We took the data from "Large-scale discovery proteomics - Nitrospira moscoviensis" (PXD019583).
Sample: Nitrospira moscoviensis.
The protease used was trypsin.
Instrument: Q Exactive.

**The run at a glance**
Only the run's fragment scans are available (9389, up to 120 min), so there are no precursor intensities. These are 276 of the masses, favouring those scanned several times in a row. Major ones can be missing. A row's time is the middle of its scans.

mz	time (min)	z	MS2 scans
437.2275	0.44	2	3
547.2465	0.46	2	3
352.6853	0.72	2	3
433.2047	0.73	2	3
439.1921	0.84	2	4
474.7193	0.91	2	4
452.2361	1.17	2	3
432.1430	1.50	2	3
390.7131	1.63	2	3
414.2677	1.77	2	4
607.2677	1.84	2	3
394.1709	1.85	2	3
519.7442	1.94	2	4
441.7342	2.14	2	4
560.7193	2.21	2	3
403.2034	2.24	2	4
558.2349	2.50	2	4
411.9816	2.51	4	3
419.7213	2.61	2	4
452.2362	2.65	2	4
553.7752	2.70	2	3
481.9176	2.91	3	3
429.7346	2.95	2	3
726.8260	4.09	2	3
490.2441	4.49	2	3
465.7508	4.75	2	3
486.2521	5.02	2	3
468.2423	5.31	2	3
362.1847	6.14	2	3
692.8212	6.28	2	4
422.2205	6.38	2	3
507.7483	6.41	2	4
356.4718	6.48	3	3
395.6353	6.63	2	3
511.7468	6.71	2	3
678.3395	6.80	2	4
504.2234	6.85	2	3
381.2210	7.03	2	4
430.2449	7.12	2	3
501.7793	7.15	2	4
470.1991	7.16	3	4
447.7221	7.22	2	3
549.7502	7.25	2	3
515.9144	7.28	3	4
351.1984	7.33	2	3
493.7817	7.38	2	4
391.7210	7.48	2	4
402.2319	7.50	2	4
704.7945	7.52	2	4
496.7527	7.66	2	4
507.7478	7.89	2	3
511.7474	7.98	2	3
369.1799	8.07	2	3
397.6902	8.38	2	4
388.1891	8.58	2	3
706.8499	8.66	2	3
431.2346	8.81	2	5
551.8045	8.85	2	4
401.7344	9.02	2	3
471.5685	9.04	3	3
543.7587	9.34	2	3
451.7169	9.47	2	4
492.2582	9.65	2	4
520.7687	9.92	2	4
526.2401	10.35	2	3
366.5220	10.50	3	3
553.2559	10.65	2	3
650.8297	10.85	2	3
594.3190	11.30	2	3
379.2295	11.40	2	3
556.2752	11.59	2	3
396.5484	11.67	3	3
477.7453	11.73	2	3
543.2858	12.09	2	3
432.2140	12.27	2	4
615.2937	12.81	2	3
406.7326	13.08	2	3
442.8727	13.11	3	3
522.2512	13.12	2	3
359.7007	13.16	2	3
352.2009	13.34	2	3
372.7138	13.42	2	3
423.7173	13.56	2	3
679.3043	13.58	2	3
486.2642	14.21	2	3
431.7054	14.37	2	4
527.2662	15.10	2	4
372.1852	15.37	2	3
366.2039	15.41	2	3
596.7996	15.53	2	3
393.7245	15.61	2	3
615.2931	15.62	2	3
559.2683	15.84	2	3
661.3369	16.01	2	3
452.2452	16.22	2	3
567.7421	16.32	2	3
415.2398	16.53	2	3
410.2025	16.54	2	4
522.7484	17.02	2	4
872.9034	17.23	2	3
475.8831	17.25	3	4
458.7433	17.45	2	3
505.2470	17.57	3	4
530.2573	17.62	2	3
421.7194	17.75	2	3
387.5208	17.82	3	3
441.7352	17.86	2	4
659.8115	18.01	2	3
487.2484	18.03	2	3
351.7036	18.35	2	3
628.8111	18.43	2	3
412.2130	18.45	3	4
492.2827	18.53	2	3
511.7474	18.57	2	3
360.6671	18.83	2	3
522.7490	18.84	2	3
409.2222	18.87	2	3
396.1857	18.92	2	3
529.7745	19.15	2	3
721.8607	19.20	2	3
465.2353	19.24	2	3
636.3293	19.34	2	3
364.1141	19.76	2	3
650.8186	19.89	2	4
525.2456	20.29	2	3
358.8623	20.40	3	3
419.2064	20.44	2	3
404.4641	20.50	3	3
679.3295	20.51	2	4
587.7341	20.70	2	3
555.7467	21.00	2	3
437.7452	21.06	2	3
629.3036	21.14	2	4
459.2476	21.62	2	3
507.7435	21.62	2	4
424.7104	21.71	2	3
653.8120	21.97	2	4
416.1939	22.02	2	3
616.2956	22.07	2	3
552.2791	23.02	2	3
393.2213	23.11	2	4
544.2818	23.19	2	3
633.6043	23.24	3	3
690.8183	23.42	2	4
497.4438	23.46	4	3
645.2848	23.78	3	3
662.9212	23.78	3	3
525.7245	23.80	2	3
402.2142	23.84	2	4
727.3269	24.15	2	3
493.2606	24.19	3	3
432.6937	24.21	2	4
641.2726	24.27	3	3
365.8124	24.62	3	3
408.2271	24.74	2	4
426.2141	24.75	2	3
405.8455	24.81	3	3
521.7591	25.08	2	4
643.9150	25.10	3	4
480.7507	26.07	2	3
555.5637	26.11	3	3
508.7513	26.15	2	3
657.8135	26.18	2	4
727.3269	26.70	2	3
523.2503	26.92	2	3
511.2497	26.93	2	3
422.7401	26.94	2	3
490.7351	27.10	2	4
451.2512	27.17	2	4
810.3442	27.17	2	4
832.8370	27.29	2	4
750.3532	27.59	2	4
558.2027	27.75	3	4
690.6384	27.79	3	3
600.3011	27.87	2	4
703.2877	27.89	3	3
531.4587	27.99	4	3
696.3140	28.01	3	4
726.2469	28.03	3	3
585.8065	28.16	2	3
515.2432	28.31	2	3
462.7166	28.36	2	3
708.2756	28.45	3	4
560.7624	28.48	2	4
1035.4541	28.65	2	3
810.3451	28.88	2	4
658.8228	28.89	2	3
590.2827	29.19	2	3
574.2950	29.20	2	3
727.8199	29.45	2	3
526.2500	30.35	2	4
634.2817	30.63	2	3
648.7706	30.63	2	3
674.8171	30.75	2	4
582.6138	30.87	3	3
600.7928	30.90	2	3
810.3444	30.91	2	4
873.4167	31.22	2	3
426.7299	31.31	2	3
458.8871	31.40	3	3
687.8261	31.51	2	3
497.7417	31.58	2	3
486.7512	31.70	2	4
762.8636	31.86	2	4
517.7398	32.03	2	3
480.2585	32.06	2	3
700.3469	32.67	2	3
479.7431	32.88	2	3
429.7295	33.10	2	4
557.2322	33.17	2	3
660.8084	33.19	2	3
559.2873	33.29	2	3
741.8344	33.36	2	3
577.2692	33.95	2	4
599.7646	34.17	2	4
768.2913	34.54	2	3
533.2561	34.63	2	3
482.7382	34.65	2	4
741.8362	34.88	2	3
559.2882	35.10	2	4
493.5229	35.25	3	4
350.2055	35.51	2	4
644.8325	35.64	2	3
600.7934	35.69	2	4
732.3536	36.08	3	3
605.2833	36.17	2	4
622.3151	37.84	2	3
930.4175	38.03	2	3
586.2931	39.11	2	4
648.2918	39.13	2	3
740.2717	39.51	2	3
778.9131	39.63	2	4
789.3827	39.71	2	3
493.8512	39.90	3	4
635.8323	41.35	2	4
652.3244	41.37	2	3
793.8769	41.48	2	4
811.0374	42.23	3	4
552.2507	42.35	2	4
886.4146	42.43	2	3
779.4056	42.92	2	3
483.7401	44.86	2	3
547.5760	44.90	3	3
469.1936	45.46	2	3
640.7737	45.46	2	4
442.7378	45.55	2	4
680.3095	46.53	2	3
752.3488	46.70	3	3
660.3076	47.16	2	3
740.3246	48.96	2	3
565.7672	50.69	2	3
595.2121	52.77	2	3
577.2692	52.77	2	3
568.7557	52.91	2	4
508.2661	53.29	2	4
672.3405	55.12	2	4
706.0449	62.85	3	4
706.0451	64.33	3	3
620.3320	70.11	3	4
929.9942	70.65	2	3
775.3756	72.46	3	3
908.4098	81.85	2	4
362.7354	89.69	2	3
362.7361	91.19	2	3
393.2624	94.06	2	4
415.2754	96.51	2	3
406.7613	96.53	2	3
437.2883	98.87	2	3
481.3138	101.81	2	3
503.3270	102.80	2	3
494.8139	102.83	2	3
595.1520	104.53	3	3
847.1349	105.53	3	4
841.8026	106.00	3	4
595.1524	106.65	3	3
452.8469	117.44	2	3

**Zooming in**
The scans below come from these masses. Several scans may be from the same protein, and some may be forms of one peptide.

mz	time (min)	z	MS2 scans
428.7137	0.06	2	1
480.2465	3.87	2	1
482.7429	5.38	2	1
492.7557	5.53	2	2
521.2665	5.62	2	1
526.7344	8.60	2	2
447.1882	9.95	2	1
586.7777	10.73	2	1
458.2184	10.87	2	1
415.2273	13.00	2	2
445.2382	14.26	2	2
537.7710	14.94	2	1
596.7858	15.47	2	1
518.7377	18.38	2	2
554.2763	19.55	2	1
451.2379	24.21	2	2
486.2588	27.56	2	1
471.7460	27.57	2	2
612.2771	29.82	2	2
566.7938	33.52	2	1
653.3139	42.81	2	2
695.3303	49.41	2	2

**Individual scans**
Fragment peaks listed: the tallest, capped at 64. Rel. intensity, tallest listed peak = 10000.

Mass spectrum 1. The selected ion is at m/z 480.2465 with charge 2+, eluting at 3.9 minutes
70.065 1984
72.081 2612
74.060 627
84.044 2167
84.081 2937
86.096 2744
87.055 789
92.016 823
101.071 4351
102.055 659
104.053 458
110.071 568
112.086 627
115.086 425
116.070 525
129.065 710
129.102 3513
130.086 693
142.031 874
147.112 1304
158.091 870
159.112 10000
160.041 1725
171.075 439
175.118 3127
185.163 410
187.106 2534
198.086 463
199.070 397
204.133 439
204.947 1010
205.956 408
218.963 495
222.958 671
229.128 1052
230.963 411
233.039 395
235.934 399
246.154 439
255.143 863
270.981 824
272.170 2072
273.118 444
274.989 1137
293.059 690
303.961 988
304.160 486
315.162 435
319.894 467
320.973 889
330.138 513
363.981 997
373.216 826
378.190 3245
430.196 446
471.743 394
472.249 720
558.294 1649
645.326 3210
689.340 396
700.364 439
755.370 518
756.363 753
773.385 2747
Identified fragments: {"y1 +R": 175.118, "y2 +P": 272.170, "y3 +T": 373.216, "y5 +GQ": 558.294, "y6 +S": 645.326, "y7 +Q": 773.385, "b2 +SV": 187.106, "b3 +Q": 315.162, "y1-NH3": 158.091, "y2-NH3": 255.143, "y7-H2O": 755.370, "y7-NH3": 756.363, "y7-H2O++": 378.190, "a2": 159.112, "int. QSG": 273.118, "P immonium": 70.065, "V immonium": 72.081, "T immonium": 74.060, "Q-NH3 immonium": 84.044, "Q immonium": 101.071, "R-NH3 immonium": 112.086}
First choice: SVQSGQTPR (99%)
From: Adenosylcobinamide kinase (cobU, A0A0K2GBB1)

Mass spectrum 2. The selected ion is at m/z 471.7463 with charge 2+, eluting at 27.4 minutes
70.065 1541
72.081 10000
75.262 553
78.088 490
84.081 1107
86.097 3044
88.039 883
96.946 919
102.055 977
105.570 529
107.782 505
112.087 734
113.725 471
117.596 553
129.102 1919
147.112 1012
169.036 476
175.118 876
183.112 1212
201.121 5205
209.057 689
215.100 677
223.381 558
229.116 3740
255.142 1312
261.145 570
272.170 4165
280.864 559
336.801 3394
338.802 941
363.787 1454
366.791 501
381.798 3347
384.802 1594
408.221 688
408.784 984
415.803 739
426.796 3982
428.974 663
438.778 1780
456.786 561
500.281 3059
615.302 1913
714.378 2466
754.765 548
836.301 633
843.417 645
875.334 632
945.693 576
Identified fragments: {"y1 +R": 175.118, "y2 +P": 272.170, "y4 +VE": 500.281, "y5 +D": 615.302, "y6 +V": 714.378, "y7 +E": 843.417, "b2 +VE": 229.116, "y2-NH3": 255.142, "a2": 201.121, "int. VD": 215.100, "P immonium": 70.065, "V immonium": 72.081, "D immonium": 88.039, "E immonium": 102.055, "R-NH3 immonium": 112.087}
First choice: VEVDVEPR (99%)
From: Exodeoxyribonuclease III (xthA, A0A0K2GJN9)

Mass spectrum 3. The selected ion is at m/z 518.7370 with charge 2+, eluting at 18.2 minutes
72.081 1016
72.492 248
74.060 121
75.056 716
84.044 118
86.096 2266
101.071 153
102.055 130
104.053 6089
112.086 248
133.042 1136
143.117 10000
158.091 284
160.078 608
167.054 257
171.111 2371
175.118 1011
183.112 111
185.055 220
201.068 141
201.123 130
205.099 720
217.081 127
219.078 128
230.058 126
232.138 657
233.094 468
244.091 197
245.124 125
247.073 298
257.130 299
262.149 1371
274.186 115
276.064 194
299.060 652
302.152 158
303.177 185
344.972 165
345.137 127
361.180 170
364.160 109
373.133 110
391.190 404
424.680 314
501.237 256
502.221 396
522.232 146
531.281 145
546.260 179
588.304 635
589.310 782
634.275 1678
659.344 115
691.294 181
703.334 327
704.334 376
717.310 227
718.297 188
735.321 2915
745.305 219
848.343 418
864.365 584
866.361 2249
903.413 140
Identified fragments: {"y1 +R": 175.118, "y2 +S": 262.149, "y3 +E": 391.190, "y5 +DQ": 634.275, "y6 +T": 735.321, "y7 +M": 866.361, "b2 +GI": 171.111, "b3 +M": 302.152, "y1-NH3": 158.091, "y2-NH3": 245.124, "y4-H2O": 501.237, "y4-NH3": 502.221, "y6-H2O": 717.310, "y6-NH3": 718.297, "y7-H2O": 848.343, "y7-H2O++": 424.680, "a2": 143.117, "int. MT-CO": 205.099, "int. TD": 217.081, "int. MT": 233.094, "int. DQ": 244.091, "int. TDQ": 345.137, "int. DQE": 373.133, "T immonium": 74.060, "E-H2O immonium": 84.044, "L/I immonium": 86.096, "Q immonium": 101.071, "E immonium": 102.055, "M immonium": 104.053, "R-NH3 immonium": 112.086}
First choice: GIMTDQESR (99%)
From: Small ribosomal subunit protein uS8 (rpsH, A0A0K2G9M0)

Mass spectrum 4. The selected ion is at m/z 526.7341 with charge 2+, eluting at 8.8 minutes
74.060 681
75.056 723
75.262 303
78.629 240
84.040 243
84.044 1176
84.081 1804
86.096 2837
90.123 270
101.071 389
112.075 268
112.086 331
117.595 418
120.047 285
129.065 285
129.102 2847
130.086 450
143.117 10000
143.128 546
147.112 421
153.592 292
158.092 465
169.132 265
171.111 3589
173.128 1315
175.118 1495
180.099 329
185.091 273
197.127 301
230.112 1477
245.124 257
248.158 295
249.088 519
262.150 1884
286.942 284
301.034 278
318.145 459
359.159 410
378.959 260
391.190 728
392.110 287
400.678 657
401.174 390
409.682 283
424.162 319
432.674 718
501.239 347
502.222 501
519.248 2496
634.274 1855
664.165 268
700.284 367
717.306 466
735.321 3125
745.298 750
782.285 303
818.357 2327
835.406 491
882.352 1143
Against scan 3, this peptide measures about 15.99 Da heavier. Recurring here: that scan's b2, y1, y2, y3, y5 and y6. Moved by the same mass: that scan's b3 to 318.145, y7 to 882.352.
Identified fragments: {"y1 +R": 175.118, "y2 +S": 262.150, "y3 +E": 391.190, "y4 +Q": 519.248, "y5 +D": 634.274, "y6 +T": 735.321, "y7 +M(ox)": 882.352, "b2 +GI": 171.111, "b3 +M(ox)": 318.145, "y1-NH3": 158.092, "y2-NH3": 245.124, "y4-H2O": 501.239, "y4-NH3": 502.222, "y6-H2O": 717.306, "y6-H2O++": 359.159, "y7-CH4SO": 818.357, "y7-H2O++": 432.674, "a2": 143.117, "int. M(ox)T": 249.088, "T immonium": 74.060, "E-H2O immonium": 84.044, "L/I immonium": 86.096, "Q immonium": 101.071, "R-NH3 immonium": 112.086}
First choice: GIM(ox)TDQESR (99%)
From: Small ribosomal subunit protein uS8 (rpsH, A0A0K2G9M0)

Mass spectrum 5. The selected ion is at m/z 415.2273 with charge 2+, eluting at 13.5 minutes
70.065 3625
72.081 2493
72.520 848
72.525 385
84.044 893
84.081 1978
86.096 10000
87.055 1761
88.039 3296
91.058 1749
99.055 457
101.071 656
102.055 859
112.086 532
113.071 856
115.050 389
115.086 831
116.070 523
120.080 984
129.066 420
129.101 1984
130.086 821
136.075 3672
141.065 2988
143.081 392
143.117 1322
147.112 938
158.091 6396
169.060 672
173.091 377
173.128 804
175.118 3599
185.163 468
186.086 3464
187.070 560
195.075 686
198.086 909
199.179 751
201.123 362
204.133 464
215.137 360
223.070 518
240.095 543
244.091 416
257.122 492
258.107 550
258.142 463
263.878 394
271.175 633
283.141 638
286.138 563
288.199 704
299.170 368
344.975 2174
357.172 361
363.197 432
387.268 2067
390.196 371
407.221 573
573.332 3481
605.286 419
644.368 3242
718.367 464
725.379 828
Identified fragments: {"y1 +R": 175.118, "y2 +I": 288.199, "y3 +V": 387.268, "y5 +GE": 573.332, "y6 +A": 644.368, "b2 +NA": 186.086, "b3 +A": 257.122, "y2-NH3": 271.175, "b2-NH3": 169.060, "b3-NH3": 240.095, "a1": 87.055, "a2": 158.091, "int. AG-CO": 101.071, "int. AA-CO": 115.086, "int. AG": 129.066, "int. AA": 143.081, "int. GE": 187.070, "int. AGE": 258.107, "int. GEV": 286.138, "int. AGEV": 357.172, "V immonium": 72.081, "E-H2O immonium": 84.044, "L/I immonium": 86.096, "E immonium": 102.055, "R-NH3 immonium": 112.086}
First choice: NAAGEVIR (98%)
From: Lipoprotein (NITMOv2_1120, A0A0K2G9A4)

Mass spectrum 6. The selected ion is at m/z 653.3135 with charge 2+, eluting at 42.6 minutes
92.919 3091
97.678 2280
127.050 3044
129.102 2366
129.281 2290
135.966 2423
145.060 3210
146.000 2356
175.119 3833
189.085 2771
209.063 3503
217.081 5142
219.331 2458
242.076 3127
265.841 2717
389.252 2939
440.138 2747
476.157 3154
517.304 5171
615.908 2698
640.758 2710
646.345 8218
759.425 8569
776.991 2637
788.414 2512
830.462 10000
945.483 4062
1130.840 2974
Identified fragments: {"y1 +R": 175.119, "y3 +TI": 389.252, "y4 +Q": 517.304, "y5 +E": 646.345, "y6 +I": 759.425, "y7 +A": 830.462, "y8 +D": 945.483, "b2 +GS": 145.060, "b5 +DTD": 476.157, "b2-H2O": 127.050, "b3-H2O": 242.076, "int. DT-CO": 189.085, "int. DT": 217.081}
First choice: GSDTDAIEQTIR (99%)
From: SnoaL-like domain-containing protein (NITMOv2_4337, A0A0K2GIC2)

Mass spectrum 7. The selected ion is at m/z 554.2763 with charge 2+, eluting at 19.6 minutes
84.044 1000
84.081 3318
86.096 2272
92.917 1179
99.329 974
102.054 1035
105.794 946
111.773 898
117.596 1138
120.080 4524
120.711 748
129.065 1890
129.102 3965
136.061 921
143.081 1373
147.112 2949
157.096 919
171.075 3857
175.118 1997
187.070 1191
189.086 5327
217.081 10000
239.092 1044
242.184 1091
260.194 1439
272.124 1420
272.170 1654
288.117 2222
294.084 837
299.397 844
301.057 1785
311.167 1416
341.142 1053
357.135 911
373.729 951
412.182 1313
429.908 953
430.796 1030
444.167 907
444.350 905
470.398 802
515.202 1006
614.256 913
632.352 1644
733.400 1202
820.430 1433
Identified fragments: {"y1 +K": 147.112, "y2 +I": 260.194, "y6": 632.352, "y7 +T": 733.400, "y8 +S": 820.430, "b2 +TD": 217.081, "b3 +A": 288.117, "y1-H2O": 129.102, "y2-H2O": 242.184, "b4-H2O": 357.135, "a2": 189.086, "K-NH3 immonium": 84.081, "L/I immonium": 86.096}
First choice: TDASTTGDVIK (99%)
From: Lipoprotein (NITMOv2_1120, A0A0K2G9A4)

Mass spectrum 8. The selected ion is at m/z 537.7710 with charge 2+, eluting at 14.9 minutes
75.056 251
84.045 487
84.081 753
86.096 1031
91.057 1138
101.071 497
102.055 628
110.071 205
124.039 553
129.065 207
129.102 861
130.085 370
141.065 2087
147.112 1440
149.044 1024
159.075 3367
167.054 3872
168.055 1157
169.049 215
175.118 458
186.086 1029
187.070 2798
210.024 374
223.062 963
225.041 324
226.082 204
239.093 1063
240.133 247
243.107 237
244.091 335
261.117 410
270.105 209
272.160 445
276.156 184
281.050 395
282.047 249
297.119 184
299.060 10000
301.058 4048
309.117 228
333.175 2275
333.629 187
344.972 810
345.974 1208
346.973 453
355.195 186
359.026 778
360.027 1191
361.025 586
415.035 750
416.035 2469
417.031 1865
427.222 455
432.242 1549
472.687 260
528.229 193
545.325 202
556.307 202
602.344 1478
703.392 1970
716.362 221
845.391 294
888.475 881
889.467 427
Identified fragments: {"y1 +K": 147.112, "y2 +E": 276.156, "y3 +G": 333.175, "y4 +V": 432.242, "y5 +I": 545.325, "y6 +G": 602.344, "y7 +T": 703.392, "y9 +GQ": 888.475, "b2 +GE": 187.070, "b3 +G": 244.091, "y1-H2O": 129.102, "y1-NH3": 130.085, "b3-H2O": 226.082, "a2": 159.075, "int. TGI": 272.160, "E-H2O immonium": 84.045, "K-NH3 immonium": 84.081, "L/I immonium": 86.096, "Q immonium": 101.071, "E immonium": 102.055}
First choice: GEGQTGIVGEK (99%)
From: Uncharacterized protein (NITMOv2_4610, A0A0K2GK49)

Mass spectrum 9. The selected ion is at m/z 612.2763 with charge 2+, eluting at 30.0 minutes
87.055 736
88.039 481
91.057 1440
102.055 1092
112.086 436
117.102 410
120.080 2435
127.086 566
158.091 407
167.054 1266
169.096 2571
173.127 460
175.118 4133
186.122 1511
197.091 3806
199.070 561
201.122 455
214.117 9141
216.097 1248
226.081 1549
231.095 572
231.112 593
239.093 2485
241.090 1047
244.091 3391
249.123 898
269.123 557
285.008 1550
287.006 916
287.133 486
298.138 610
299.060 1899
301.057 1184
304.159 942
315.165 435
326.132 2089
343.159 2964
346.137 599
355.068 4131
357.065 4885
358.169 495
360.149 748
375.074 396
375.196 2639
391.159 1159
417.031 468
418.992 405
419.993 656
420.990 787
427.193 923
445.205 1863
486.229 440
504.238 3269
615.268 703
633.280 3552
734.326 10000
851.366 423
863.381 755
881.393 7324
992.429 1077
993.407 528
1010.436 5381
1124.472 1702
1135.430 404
Identified fragments: {"y1 +R": 175.118, "y2 +E": 304.159, "y3 +A": 375.196, "y4 +E": 504.238, "y5 +E": 633.280, "y6 +T": 734.326, "y7 +F": 881.393, "y8 +E": 1010.436, "y9 +N": 1124.472, "b2 +VN": 214.117, "b3 +E": 343.159, "y1-NH3": 158.091, "y2-NH3": 287.133, "y3-NH3": 358.169, "y4-H2O": 486.229, "y5-H2O": 615.268, "y7-H2O": 863.381, "y8-H2O": 992.429, "y8-NH3": 993.407, "b2-NH3": 197.091, "b3-NH3": 326.132, "a2": 186.122, "a3": 315.165, "int. NE-CO": 216.097, "int. NE-H2O": 226.081, "int. TE": 231.095, "int. FT-H2O": 231.112, "int. NE": 244.091, "int. FT": 249.123, "int. NEF": 391.159, "N immonium": 87.055, "E immonium": 102.055, "R-NH3 immonium": 112.086, "F immonium": 120.080}
First choice: VNEFTEEAER (99%)
From: Sulfopyruvate decarboxylase, beta subunit (comE, A0A0K2G7V5)

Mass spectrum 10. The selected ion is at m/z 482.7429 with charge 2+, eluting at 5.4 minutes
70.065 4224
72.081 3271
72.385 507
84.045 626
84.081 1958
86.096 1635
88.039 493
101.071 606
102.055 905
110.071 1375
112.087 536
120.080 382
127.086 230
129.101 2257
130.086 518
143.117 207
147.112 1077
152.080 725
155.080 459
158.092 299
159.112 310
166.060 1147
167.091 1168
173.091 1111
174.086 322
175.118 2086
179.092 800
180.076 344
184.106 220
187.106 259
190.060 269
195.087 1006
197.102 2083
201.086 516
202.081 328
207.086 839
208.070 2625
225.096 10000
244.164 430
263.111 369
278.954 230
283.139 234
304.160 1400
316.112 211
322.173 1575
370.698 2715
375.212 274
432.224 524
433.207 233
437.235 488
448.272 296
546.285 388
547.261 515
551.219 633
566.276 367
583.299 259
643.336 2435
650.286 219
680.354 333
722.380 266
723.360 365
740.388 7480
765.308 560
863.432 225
Identified fragments: {"y1 +R": 175.118, "y2 +E": 304.160, "y3 +E": 433.207, "y4 +I": 546.285, "y5 +P": 643.336, "y5++": 322.173, "y6 +P": 740.388, "y6++": 370.698, "b2 +SH": 225.096, "y1-NH3": 158.092, "y6-H2O": 722.380, "y6-NH3": 723.360, "b2-H2O": 207.086, "a2": 197.102, "int. PPIE": 437.235, "int. PPIEE": 566.276, "P immonium": 70.065, "E-H2O immonium": 84.045, "L/I immonium": 86.096, "E immonium": 102.055, "H immonium": 110.071, "R-NH3 immonium": 112.087}
First choice: SHPPIEER (99%)
From: Protease HtpX (htpX, A0A0K2G9D3)

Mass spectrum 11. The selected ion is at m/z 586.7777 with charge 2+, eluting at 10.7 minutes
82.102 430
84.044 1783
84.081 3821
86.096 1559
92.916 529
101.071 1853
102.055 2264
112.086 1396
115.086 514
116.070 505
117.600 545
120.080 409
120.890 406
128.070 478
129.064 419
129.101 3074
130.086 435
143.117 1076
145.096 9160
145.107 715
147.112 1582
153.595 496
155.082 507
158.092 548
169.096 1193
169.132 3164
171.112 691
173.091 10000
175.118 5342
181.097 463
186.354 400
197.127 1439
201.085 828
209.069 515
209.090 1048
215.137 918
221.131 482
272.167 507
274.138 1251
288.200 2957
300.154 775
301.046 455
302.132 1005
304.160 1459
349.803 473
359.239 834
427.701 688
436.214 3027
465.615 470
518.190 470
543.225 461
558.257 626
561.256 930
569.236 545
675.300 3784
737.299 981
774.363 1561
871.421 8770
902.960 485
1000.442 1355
Identified fragments: {"y1 +R": 175.118, "y2 +E": 304.160, "y4 +QE": 561.256, "y5 +N": 675.300, "y6 +V": 774.363, "y7 +P": 871.421, "y7++": 436.214, "b2 +TA": 173.091, "b3 +E": 302.132, "y1-NH3": 158.092, "y7-NH3++": 427.701, "b2-H2O": 155.082, "a2": 145.096, "a3": 274.138, "int. PV-CO": 169.132, "int. PV": 197.127, "int. AE": 201.085, "E-H2O immonium": 84.044, "Q immonium": 101.071, "E immonium": 102.055, "R-NH3 immonium": 112.086}
First choice: TAEPVNQEER (99%)
From: MEKHLA domain-containing protein (NITMOv2_4814, A0A0K2GKM4)

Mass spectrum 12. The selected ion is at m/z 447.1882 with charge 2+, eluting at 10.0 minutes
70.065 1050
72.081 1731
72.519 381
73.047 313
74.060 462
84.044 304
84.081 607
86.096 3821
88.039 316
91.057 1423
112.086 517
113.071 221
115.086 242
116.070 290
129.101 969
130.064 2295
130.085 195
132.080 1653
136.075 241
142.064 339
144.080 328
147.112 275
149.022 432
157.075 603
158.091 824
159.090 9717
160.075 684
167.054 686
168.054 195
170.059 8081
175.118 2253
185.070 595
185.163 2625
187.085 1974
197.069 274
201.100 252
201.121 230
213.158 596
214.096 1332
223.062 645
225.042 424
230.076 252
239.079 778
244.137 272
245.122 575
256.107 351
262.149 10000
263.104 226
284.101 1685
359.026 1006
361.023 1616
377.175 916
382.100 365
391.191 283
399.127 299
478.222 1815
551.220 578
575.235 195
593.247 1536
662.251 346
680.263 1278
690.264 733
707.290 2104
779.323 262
Identified fragments: {"y1 +R": 175.118, "y2 +S": 262.149, "y3 +D": 377.175, "y4 +T": 478.222, "y5 +D": 593.247, "y6 +N": 707.290, "y1-NH3": 158.091, "y2-H2O": 244.137, "y2-NH3": 245.122, "y5-H2O": 575.235, "y6-NH3": 690.264, "b2-NH3": 284.101, "b3-NH3": 399.127, "int. ND": 230.076, "T immonium": 74.060, "D immonium": 88.039, "R-NH3 immonium": 112.086, "W immonium": 159.090}
First choice: WNDTDSR (99%)
From: Penicillin-binding protein activator LpoB (NITMOv2_3177, A0A0K2GF46)

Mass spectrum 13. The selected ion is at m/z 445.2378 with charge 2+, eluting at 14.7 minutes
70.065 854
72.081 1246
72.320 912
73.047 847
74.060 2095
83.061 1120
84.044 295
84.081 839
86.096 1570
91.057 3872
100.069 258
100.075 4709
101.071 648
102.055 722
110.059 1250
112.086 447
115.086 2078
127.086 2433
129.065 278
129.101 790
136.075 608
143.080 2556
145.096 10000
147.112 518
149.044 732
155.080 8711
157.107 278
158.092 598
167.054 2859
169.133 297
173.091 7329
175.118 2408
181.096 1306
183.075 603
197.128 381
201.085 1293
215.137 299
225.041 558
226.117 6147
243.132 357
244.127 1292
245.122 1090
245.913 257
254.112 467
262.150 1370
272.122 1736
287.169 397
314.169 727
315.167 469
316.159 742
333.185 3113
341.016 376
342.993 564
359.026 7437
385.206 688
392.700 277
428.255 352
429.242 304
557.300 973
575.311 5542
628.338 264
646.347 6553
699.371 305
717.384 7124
Identified fragments: {"y1 +R": 175.118, "y2 +S": 262.150, "y3 +A": 333.185, "y5 +EL": 575.311, "y6 +A": 646.347, "y7 +A": 717.384, "b2 +AT": 173.091, "b3 +A": 244.127, "b4 +A": 315.167, "y1-H2O": 157.107, "y1-NH3": 158.092, "y2-NH3": 245.122, "y3-NH3": 316.159, "y4-H2O": 428.255, "y4-NH3": 429.242, "y6-H2O": 628.338, "y7-H2O": 699.371, "b2-H2O": 155.080, "b3-H2O": 226.117, "a2": 145.096, "a4": 287.169, "int. AA-CO": 115.086, "int. AA": 143.080, "int. AE-H2O": 183.075, "int. AE": 201.085, "int. EL-CO": 215.137, "int. EL": 243.132, "int. AAE-H2O": 254.112, "int. AAE": 272.122, "int. AEL": 314.169, "int. AAEL": 385.206, "T immonium": 74.060, "E-H2O immonium": 84.044, "L/I immonium": 86.096, "E immonium": 102.055, "R-NH3 immonium": 112.086}
First choice: ATAAELASR (99%)
From: D-arabinose 5-phosphate isomerase (kdsD, A0A0K2GFH1)

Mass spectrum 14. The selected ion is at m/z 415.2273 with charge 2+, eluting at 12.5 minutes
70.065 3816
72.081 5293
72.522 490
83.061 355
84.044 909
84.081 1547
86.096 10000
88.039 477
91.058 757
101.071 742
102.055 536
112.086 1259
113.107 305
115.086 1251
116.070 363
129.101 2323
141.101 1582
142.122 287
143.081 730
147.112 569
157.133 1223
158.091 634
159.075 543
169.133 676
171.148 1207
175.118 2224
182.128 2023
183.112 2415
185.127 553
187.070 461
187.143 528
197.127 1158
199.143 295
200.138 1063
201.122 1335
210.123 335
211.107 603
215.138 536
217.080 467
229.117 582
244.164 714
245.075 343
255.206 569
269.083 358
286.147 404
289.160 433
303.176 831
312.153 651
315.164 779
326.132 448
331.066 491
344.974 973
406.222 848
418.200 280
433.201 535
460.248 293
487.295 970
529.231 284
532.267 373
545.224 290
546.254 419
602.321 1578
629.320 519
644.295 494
Identified fragments: {"y1 +R": 175.118, "y2 +Q": 303.176, "y4 +AL": 487.295, "y5 +D": 602.321, "y1-NH3": 158.091, "y2-NH3": 286.147, "b2-H2O": 210.123, "b2-NH3": 211.107, "b3-NH3": 326.132, "a1": 101.071, "a2": 200.138, "a3": 315.164, "precursor-H2O++": 406.222, "int. AL-CO": 157.133, "int. DA-CO": 159.075, "int. AL": 185.127, "int. DA": 187.070, "V immonium": 72.081, "Q-NH3 immonium": 84.044, "L/I immonium": 86.096, "D immonium": 88.039, "R-NH3 immonium": 112.086}
First choice: QVDALQR (55%); none of these (45%)
From: Sigma-54 dependent transcriptional regulator (NITMOv2_2895, A0A0K2GEB8), if the peptide is right

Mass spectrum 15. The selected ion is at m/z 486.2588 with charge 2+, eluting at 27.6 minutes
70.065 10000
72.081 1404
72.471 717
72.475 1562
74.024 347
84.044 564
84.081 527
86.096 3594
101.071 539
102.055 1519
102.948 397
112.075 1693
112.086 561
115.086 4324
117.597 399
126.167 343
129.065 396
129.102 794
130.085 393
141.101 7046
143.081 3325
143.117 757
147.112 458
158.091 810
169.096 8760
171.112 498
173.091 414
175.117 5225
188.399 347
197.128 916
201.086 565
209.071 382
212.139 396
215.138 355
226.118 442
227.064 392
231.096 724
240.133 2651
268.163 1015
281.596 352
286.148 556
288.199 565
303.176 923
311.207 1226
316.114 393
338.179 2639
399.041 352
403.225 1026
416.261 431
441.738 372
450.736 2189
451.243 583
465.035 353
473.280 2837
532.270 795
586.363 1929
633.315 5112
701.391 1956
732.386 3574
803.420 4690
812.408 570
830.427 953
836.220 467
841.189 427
Identified fragments: {"y1 +R": 175.117, "y3 +LD": 403.225, "y4 +E": 532.270, "y5 +T": 633.315, "y6 +V": 732.386, "y7 +A": 803.420, "y8++ +P": 450.736, "b2 +AP": 169.096, "b3 +A": 240.133, "y1-NH3": 158.091, "y8-H2O++": 441.738, "a2": 141.101, "a3": 212.139, "int. AV-CO": 143.117, "int. AV": 171.112, "int. TE": 231.096, "int. PAV": 268.163, "P immonium": 70.065, "V immonium": 72.081, "E-H2O immonium": 84.044, "L/I immonium": 86.096, "E immonium": 102.055, "R-NH3 immonium": 112.086}
First choice: APAVTELDR (99%)
From: asparagine synthase (glutamine-hydrolyzing) (NITMOv2_3390, A0A0K2GGN6)

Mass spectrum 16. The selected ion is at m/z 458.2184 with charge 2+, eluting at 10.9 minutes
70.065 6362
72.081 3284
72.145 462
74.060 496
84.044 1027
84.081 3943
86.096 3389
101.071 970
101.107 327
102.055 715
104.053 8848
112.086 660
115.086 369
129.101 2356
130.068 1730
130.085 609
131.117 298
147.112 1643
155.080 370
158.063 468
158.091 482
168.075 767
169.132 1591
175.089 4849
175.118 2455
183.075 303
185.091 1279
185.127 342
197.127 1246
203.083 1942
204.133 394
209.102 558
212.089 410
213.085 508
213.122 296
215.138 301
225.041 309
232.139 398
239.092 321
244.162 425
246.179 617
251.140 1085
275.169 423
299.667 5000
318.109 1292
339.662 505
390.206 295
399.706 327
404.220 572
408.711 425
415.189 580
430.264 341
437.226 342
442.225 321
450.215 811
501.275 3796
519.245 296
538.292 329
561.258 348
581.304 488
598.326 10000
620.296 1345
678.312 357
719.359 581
Identified fragments: {"y1 +R": 175.118, "y3 +TQ": 404.220, "y4 +P": 501.275, "y4++": 251.140, "y5 +P": 598.326, "y5++": 299.667, "b2 +MA": 203.083, "b3 +D": 318.109, "y1-NH3": 158.091, "y5-NH3": 581.304, "a2": 175.089, "int. DP-CO": 185.091, "int. DP": 213.085, "P immonium": 70.065, "T immonium": 74.060, "Q-NH3 immonium": 84.044, "Q immonium": 101.071, "M immonium": 104.053, "R-NH3 immonium": 112.086}
First choice: MADPPTQR (95%)
From: DUF3422 domain-containing protein (NITMOv2_3590, A0A0K2GH96)
Another precursor seems to contribute: VPVTEASGR, charge 2, m/z 458.25; its peaks: b2 197.127, y2 232.139, y4 390.206, y5 519.245, y6 620.296, y7 719.359

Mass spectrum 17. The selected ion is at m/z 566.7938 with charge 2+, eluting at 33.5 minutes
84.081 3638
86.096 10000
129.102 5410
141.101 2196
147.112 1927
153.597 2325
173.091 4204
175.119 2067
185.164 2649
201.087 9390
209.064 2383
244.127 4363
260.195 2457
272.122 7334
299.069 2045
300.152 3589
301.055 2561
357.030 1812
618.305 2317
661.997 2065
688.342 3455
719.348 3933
Identified fragments: {"y1 +K": 147.112, "y2 +L": 260.195, "y6": 618.305, "y7 +T": 719.348, "b2 +AE": 201.087, "b3 +V": 300.152, "y1-H2O": 129.102, "a2": 173.091, "K-NH3 immonium": 84.081, "L/I immonium": 86.096}
First choice: AEVITGDADLK at M+1 (99%)
From: Ribonuclease VapC (vapC, A0A0K2GIA7)

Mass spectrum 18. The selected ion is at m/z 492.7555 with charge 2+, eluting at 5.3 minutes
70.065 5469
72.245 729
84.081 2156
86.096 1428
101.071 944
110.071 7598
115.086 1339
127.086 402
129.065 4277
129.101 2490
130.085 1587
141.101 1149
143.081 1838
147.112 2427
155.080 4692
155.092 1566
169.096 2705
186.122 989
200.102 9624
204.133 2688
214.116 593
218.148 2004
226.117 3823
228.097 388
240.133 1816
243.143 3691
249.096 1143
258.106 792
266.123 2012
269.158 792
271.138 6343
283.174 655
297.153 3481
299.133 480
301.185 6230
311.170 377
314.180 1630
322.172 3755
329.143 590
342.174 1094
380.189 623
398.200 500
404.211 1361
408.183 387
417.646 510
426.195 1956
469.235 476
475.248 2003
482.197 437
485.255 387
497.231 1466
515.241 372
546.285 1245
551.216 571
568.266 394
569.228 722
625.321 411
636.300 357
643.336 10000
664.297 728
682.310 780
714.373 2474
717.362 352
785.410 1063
Identified fragments: {"y1 +K": 147.112, "y2 +A": 218.148, "y4 +GE": 404.211, "y5 +A": 475.248, "y6 +A": 546.285, "y7 +P": 643.336, "y7++": 322.172, "y8 +A": 714.373, "y9 +A": 785.410, "b2 +AG": 129.065, "b3 +A": 200.102, "b4 +A": 271.138, "b5 +A": 342.174, "y1-H2O": 129.101, "y1-NH3": 130.085, "y7-H2O": 625.321, "a2": 101.071, "a4": 243.143, "a5": 314.180, "int. AA-CO": 115.086, "int. AP-CO": 141.101, "int. AA": 143.081, "int. AP": 169.096, "int. AAA": 214.116, "int. AAP": 240.133, "int. AGE": 258.106, "int. PAAG": 297.153, "int. AAAP": 311.170, "int. AAGE": 329.143, "int. PAAGE": 426.195, "int. PAAGEA": 497.231, "P immonium": 70.065, "K-NH3 immonium": 84.081}
First choice: AGAAAPAAGEAK (99%)
From: Large ribosomal subunit protein bL25 (rplY, A0A0K2G7Z5)

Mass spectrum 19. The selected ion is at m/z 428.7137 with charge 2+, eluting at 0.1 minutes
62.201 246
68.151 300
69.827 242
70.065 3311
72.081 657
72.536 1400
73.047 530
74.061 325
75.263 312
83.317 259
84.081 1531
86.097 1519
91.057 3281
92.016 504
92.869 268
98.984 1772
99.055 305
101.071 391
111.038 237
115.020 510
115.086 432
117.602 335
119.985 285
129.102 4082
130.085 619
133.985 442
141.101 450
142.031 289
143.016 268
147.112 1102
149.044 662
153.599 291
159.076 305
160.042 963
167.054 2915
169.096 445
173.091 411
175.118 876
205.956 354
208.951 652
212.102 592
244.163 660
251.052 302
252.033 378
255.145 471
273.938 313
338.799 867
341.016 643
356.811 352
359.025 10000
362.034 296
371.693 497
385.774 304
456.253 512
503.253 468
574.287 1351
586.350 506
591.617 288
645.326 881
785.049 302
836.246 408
Identified fragments: {"y1 +R": 175.118, "y4 +EQA": 503.253, "y5 +A": 574.287, "y6 +A": 645.326, "y7++ +P": 371.693, "b3 +GGP": 212.102, "P immonium": 70.065, "Q immonium": 101.071}
First choice: GGPAAEQAR (85%); none of these (15%)
From: MEKHLA domain-containing protein (NITMOv2_4814, A0A0K2GKM4)

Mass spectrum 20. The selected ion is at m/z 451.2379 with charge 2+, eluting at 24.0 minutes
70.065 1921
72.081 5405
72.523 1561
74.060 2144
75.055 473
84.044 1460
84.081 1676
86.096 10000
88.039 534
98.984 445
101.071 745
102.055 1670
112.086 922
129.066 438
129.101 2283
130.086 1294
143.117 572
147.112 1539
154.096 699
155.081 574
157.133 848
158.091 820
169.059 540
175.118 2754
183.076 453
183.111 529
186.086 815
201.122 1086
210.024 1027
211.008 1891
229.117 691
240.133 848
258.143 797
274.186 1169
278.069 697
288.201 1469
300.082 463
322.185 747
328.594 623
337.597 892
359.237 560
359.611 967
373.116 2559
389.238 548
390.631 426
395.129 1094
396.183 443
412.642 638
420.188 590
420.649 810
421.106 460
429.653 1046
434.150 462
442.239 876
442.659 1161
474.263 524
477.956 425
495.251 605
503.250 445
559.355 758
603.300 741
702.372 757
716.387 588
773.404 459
Identified fragments: {"y1 +R": 175.118, "y2 +L": 288.201, "y3 +A": 359.237, "y4 +D": 474.263, "y5 +E": 603.300, "y6 +V": 702.372, "y7 +A": 773.404, "y1-NH3": 158.091, "b2-NH3": 183.076, "a1": 101.071, "V immonium": 72.081, "E-H2O immonium": 84.044, "L/I immonium": 86.096, "D immonium": 88.039, "E immonium": 102.055, "R-NH3 immonium": 112.086}
First choice: QAVEDALR (80%); GAAVDDVVR (20%)
From: General secretion pathway protein E (gspE, A0A0K2GFM8), if the peptide is right

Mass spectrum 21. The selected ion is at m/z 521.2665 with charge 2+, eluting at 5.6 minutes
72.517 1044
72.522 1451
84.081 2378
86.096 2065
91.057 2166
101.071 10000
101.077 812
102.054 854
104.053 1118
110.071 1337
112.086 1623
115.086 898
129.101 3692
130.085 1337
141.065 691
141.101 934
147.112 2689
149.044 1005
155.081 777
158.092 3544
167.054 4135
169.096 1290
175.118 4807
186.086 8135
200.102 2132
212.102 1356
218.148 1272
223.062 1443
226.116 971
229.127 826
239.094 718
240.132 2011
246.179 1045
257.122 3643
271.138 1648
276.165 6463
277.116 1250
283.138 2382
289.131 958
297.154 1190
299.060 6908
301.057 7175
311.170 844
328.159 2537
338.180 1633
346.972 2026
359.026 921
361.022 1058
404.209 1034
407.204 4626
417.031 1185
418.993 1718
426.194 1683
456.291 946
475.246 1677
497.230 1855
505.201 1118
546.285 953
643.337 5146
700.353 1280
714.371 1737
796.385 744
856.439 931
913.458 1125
Relative to scan 18, this peptide measures about 57.02 Da heavier. The peaks in common include scan 18's y1, y2, y4, y5, y6, y7 and y8. Moved by the same mass: scan 18's b2 to 186.086, b3 to 257.122, b4 to 328.159.
Identified fragments: {"y1 +K": 147.112, "y2 +A": 218.148, "y4 +GE": 404.209, "y5 +A": 475.246, "y6 +A": 546.285, "y7 +P": 643.337, "y8 +A": 714.371, "y10 +AA": 856.439, "y11 +G": 913.458, "b2 +(cam)-AG": 186.086, "b3 +A": 257.122, "b4 +A": 328.159, "y1-H2O": 129.101, "y1-NH3": 130.085, "a1": 101.071, "a2": 158.092, "a3": 229.127, "int. GAA": 200.102, "int. AAP": 240.132, "int. GAAA": 271.138, "int. PAAG": 297.154, "int. AAAP": 311.170, "int. PAAGE": 426.194, "int. PAAGEA": 497.230, "K-NH3 immonium": 84.081, "E immonium": 102.054}
First choice: (cam)-AGAAAPAAGEAK (85%); none of these (15%)
From: Large ribosomal subunit protein bL25 (rplY, A0A0K2G7Z5)

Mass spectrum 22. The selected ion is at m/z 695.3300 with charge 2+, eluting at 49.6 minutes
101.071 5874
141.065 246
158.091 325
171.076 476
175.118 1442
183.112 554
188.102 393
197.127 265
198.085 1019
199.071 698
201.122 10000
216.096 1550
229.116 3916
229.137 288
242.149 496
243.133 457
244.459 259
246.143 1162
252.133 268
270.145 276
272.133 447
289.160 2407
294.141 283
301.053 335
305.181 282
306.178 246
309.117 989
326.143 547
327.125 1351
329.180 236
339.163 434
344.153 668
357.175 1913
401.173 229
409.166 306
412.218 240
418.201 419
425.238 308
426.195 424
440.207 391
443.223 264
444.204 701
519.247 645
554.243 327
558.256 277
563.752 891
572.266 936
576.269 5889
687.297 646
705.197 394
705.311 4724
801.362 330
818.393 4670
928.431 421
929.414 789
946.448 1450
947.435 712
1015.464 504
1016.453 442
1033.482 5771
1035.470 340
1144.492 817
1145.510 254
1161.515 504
Identified fragments: {"y1 +R": 175.118, "y2 +N": 289.160, "y3 +E": 418.201, "y4 +T": 519.247, "y5 +G": 576.269, "y6 +E": 705.311, "y7 +L": 818.393, "y8 +Q": 946.448, "y9 +S": 1033.482, "b2 +DL": 229.116, "b3 +Q": 357.175, "b4 +S": 444.204, "b5 +Q": 572.266, "y1-NH3": 158.091, "y2-NH3": 272.133, "y3-NH3": 401.173, "y5-H2O": 558.256, "y6-H2O": 687.297, "y6-H2O++": 344.153, "y7-NH3": 801.362, "y8-H2O": 928.431, "y8-NH3": 929.414, "y9-H2O": 1015.464, "y9-NH3": 1016.453, "b3-H2O": 339.163, "b4-H2O": 426.195, "a2": 201.122, "a3": 329.180, "int. QS-CO": 188.102, "int. QS-H2O": 198.085, "int. QS": 216.096, "int. LQ": 242.149, "int. LE": 243.133, "Q immonium": 101.071}
First choice: DLQSQLEGTENR (99%)
From: LemA family protein (NITMOv2_4640, A0A0K2GJ93)

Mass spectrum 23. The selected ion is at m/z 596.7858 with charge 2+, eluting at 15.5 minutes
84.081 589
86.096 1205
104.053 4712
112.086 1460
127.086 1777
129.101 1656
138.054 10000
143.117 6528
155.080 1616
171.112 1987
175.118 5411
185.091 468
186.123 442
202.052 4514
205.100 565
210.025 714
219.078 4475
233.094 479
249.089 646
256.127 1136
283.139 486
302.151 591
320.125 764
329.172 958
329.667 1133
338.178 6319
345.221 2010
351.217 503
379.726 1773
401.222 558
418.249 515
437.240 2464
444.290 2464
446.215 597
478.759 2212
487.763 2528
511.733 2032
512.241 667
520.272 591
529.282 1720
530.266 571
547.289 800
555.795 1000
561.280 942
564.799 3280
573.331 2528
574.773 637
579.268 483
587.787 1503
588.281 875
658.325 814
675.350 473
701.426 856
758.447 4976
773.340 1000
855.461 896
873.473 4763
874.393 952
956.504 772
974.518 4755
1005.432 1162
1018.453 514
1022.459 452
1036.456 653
Against scan 3, this peptide measures about 156.10 Da heavier. The peaks in common include scan 3's b2, b3 and y1. Shifted by that mass: that scan's y2 to 418.249 (y3 here), y3 to 547.289 (y4 here), y7 to 1022.459 (y8 here).
Identified fragments: {"y1 +R": 175.118, "y3 +SR": 418.249, "y4 +E": 547.289, "y5 +Q": 675.350, "y5++": 338.178, "y7++ +TD": 446.215, "y8 +M": 1022.459, "y8++": 511.733, "b2 +GI": 171.112, "b3 +M": 302.151, "b9": 1018.453, "y3-NH3": 401.222, "y4-H2O": 529.282, "y4-NH3": 530.266, "y5-NH3": 658.325, "y5-H2O++": 329.172, "y5-NH3++": 329.667, "y7-NH3": 874.393, "y8-NH3": 1005.432, "a2": 143.117, "precursor-H2O++": 587.787, "L/I immonium": 86.096, "M immonium": 104.053, "R-NH3 immonium": 112.086}
First choice: GIMTDQESRR (99%)
From: Small ribosomal subunit protein uS8 (rpsH, A0A0K2G9M0)

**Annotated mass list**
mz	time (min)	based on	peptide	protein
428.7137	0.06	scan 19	GGPAAEQAR	MEKHLA domain-containing protein (A0A0K2GKM4)
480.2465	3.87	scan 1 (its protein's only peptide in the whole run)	SVQSGQTPR	cobU (rests on one peptide)
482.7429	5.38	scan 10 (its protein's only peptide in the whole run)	SHPPIEER	htpX (rests on one peptide)
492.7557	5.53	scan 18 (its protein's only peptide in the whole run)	AGAAAPAAGEAK	rplY (rests on one peptide)
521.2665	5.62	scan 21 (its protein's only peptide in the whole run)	(cam)-AGAAAPAAGEAK	rplY (rests on one peptide)
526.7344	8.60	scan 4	GIM(ox)TDQESR	rpsH
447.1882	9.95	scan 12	WNDTDSR	Penicillin-binding protein activator LpoB (A0A0K2GF46)
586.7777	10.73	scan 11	TAEPVNQEER	MEKHLA domain-containing protein (A0A0K2GKM4)
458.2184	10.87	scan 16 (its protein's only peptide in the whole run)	MADPPTQR	DUF3422 domain-containing protein (A0A0K2GH96) (rests on one peptide)
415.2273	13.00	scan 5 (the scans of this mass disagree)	NAAGEVIR	Lipoprotein (A0A0K2G9A4)
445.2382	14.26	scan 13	ATAAELASR	kdsD
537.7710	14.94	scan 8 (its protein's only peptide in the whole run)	GEGQTGIVGEK	Uncharacterized protein (A0A0K2GK49) (rests on one peptide)
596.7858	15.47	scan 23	GIMTDQESRR	rpsH
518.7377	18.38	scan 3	GIMTDQESR	rpsH
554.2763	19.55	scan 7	TDASTTGDVIK	Lipoprotein (A0A0K2G9A4)
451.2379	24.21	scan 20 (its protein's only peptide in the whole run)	QAVEDALR (uncertain)	gspE, if the peptide is right (rests on one peptide)
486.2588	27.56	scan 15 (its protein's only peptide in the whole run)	APAVTELDR	asparagine synthase (glutamine-hydrolyzing) (A0A0K2GGN6) (rests on one peptide)
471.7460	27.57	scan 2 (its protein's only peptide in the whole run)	VEVDVEPR	xthA (rests on one peptide)
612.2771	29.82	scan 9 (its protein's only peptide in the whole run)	VNEFTEEAER	comE (rests on one peptide)
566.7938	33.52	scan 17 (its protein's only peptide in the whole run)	AEVITGDADLK at M+1	vapC (rests on one peptide)
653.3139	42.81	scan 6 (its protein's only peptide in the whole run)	GSDTDAIEQTIR	SnoaL-like domain-containing protein (A0A0K2GIC2) (rests on one peptide)
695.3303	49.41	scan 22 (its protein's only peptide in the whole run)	DLQSQLEGTENR	LemA family protein (A0A0K2GJ93) (rests on one peptide)

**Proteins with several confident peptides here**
- Scans 3, 4 and 23: 2 peptides of Small ribosomal subunit protein uS8 (rpsH, A0A0K2G9M0). These scans cover residues 110-119 of its 131 residues.
- Scans 5 and 7: 2 peptides of Lipoprotein (NITMOv2_1120, A0A0K2G9A4). These scans cover residues 67-77 and 89-96 of its 204 residues.
- Scans 11 and 19: 2 peptides of MEKHLA domain-containing protein (NITMOv2_4814, A0A0K2GKM4). These scans cover residues 47-55 and 101-110 of its 169 residues.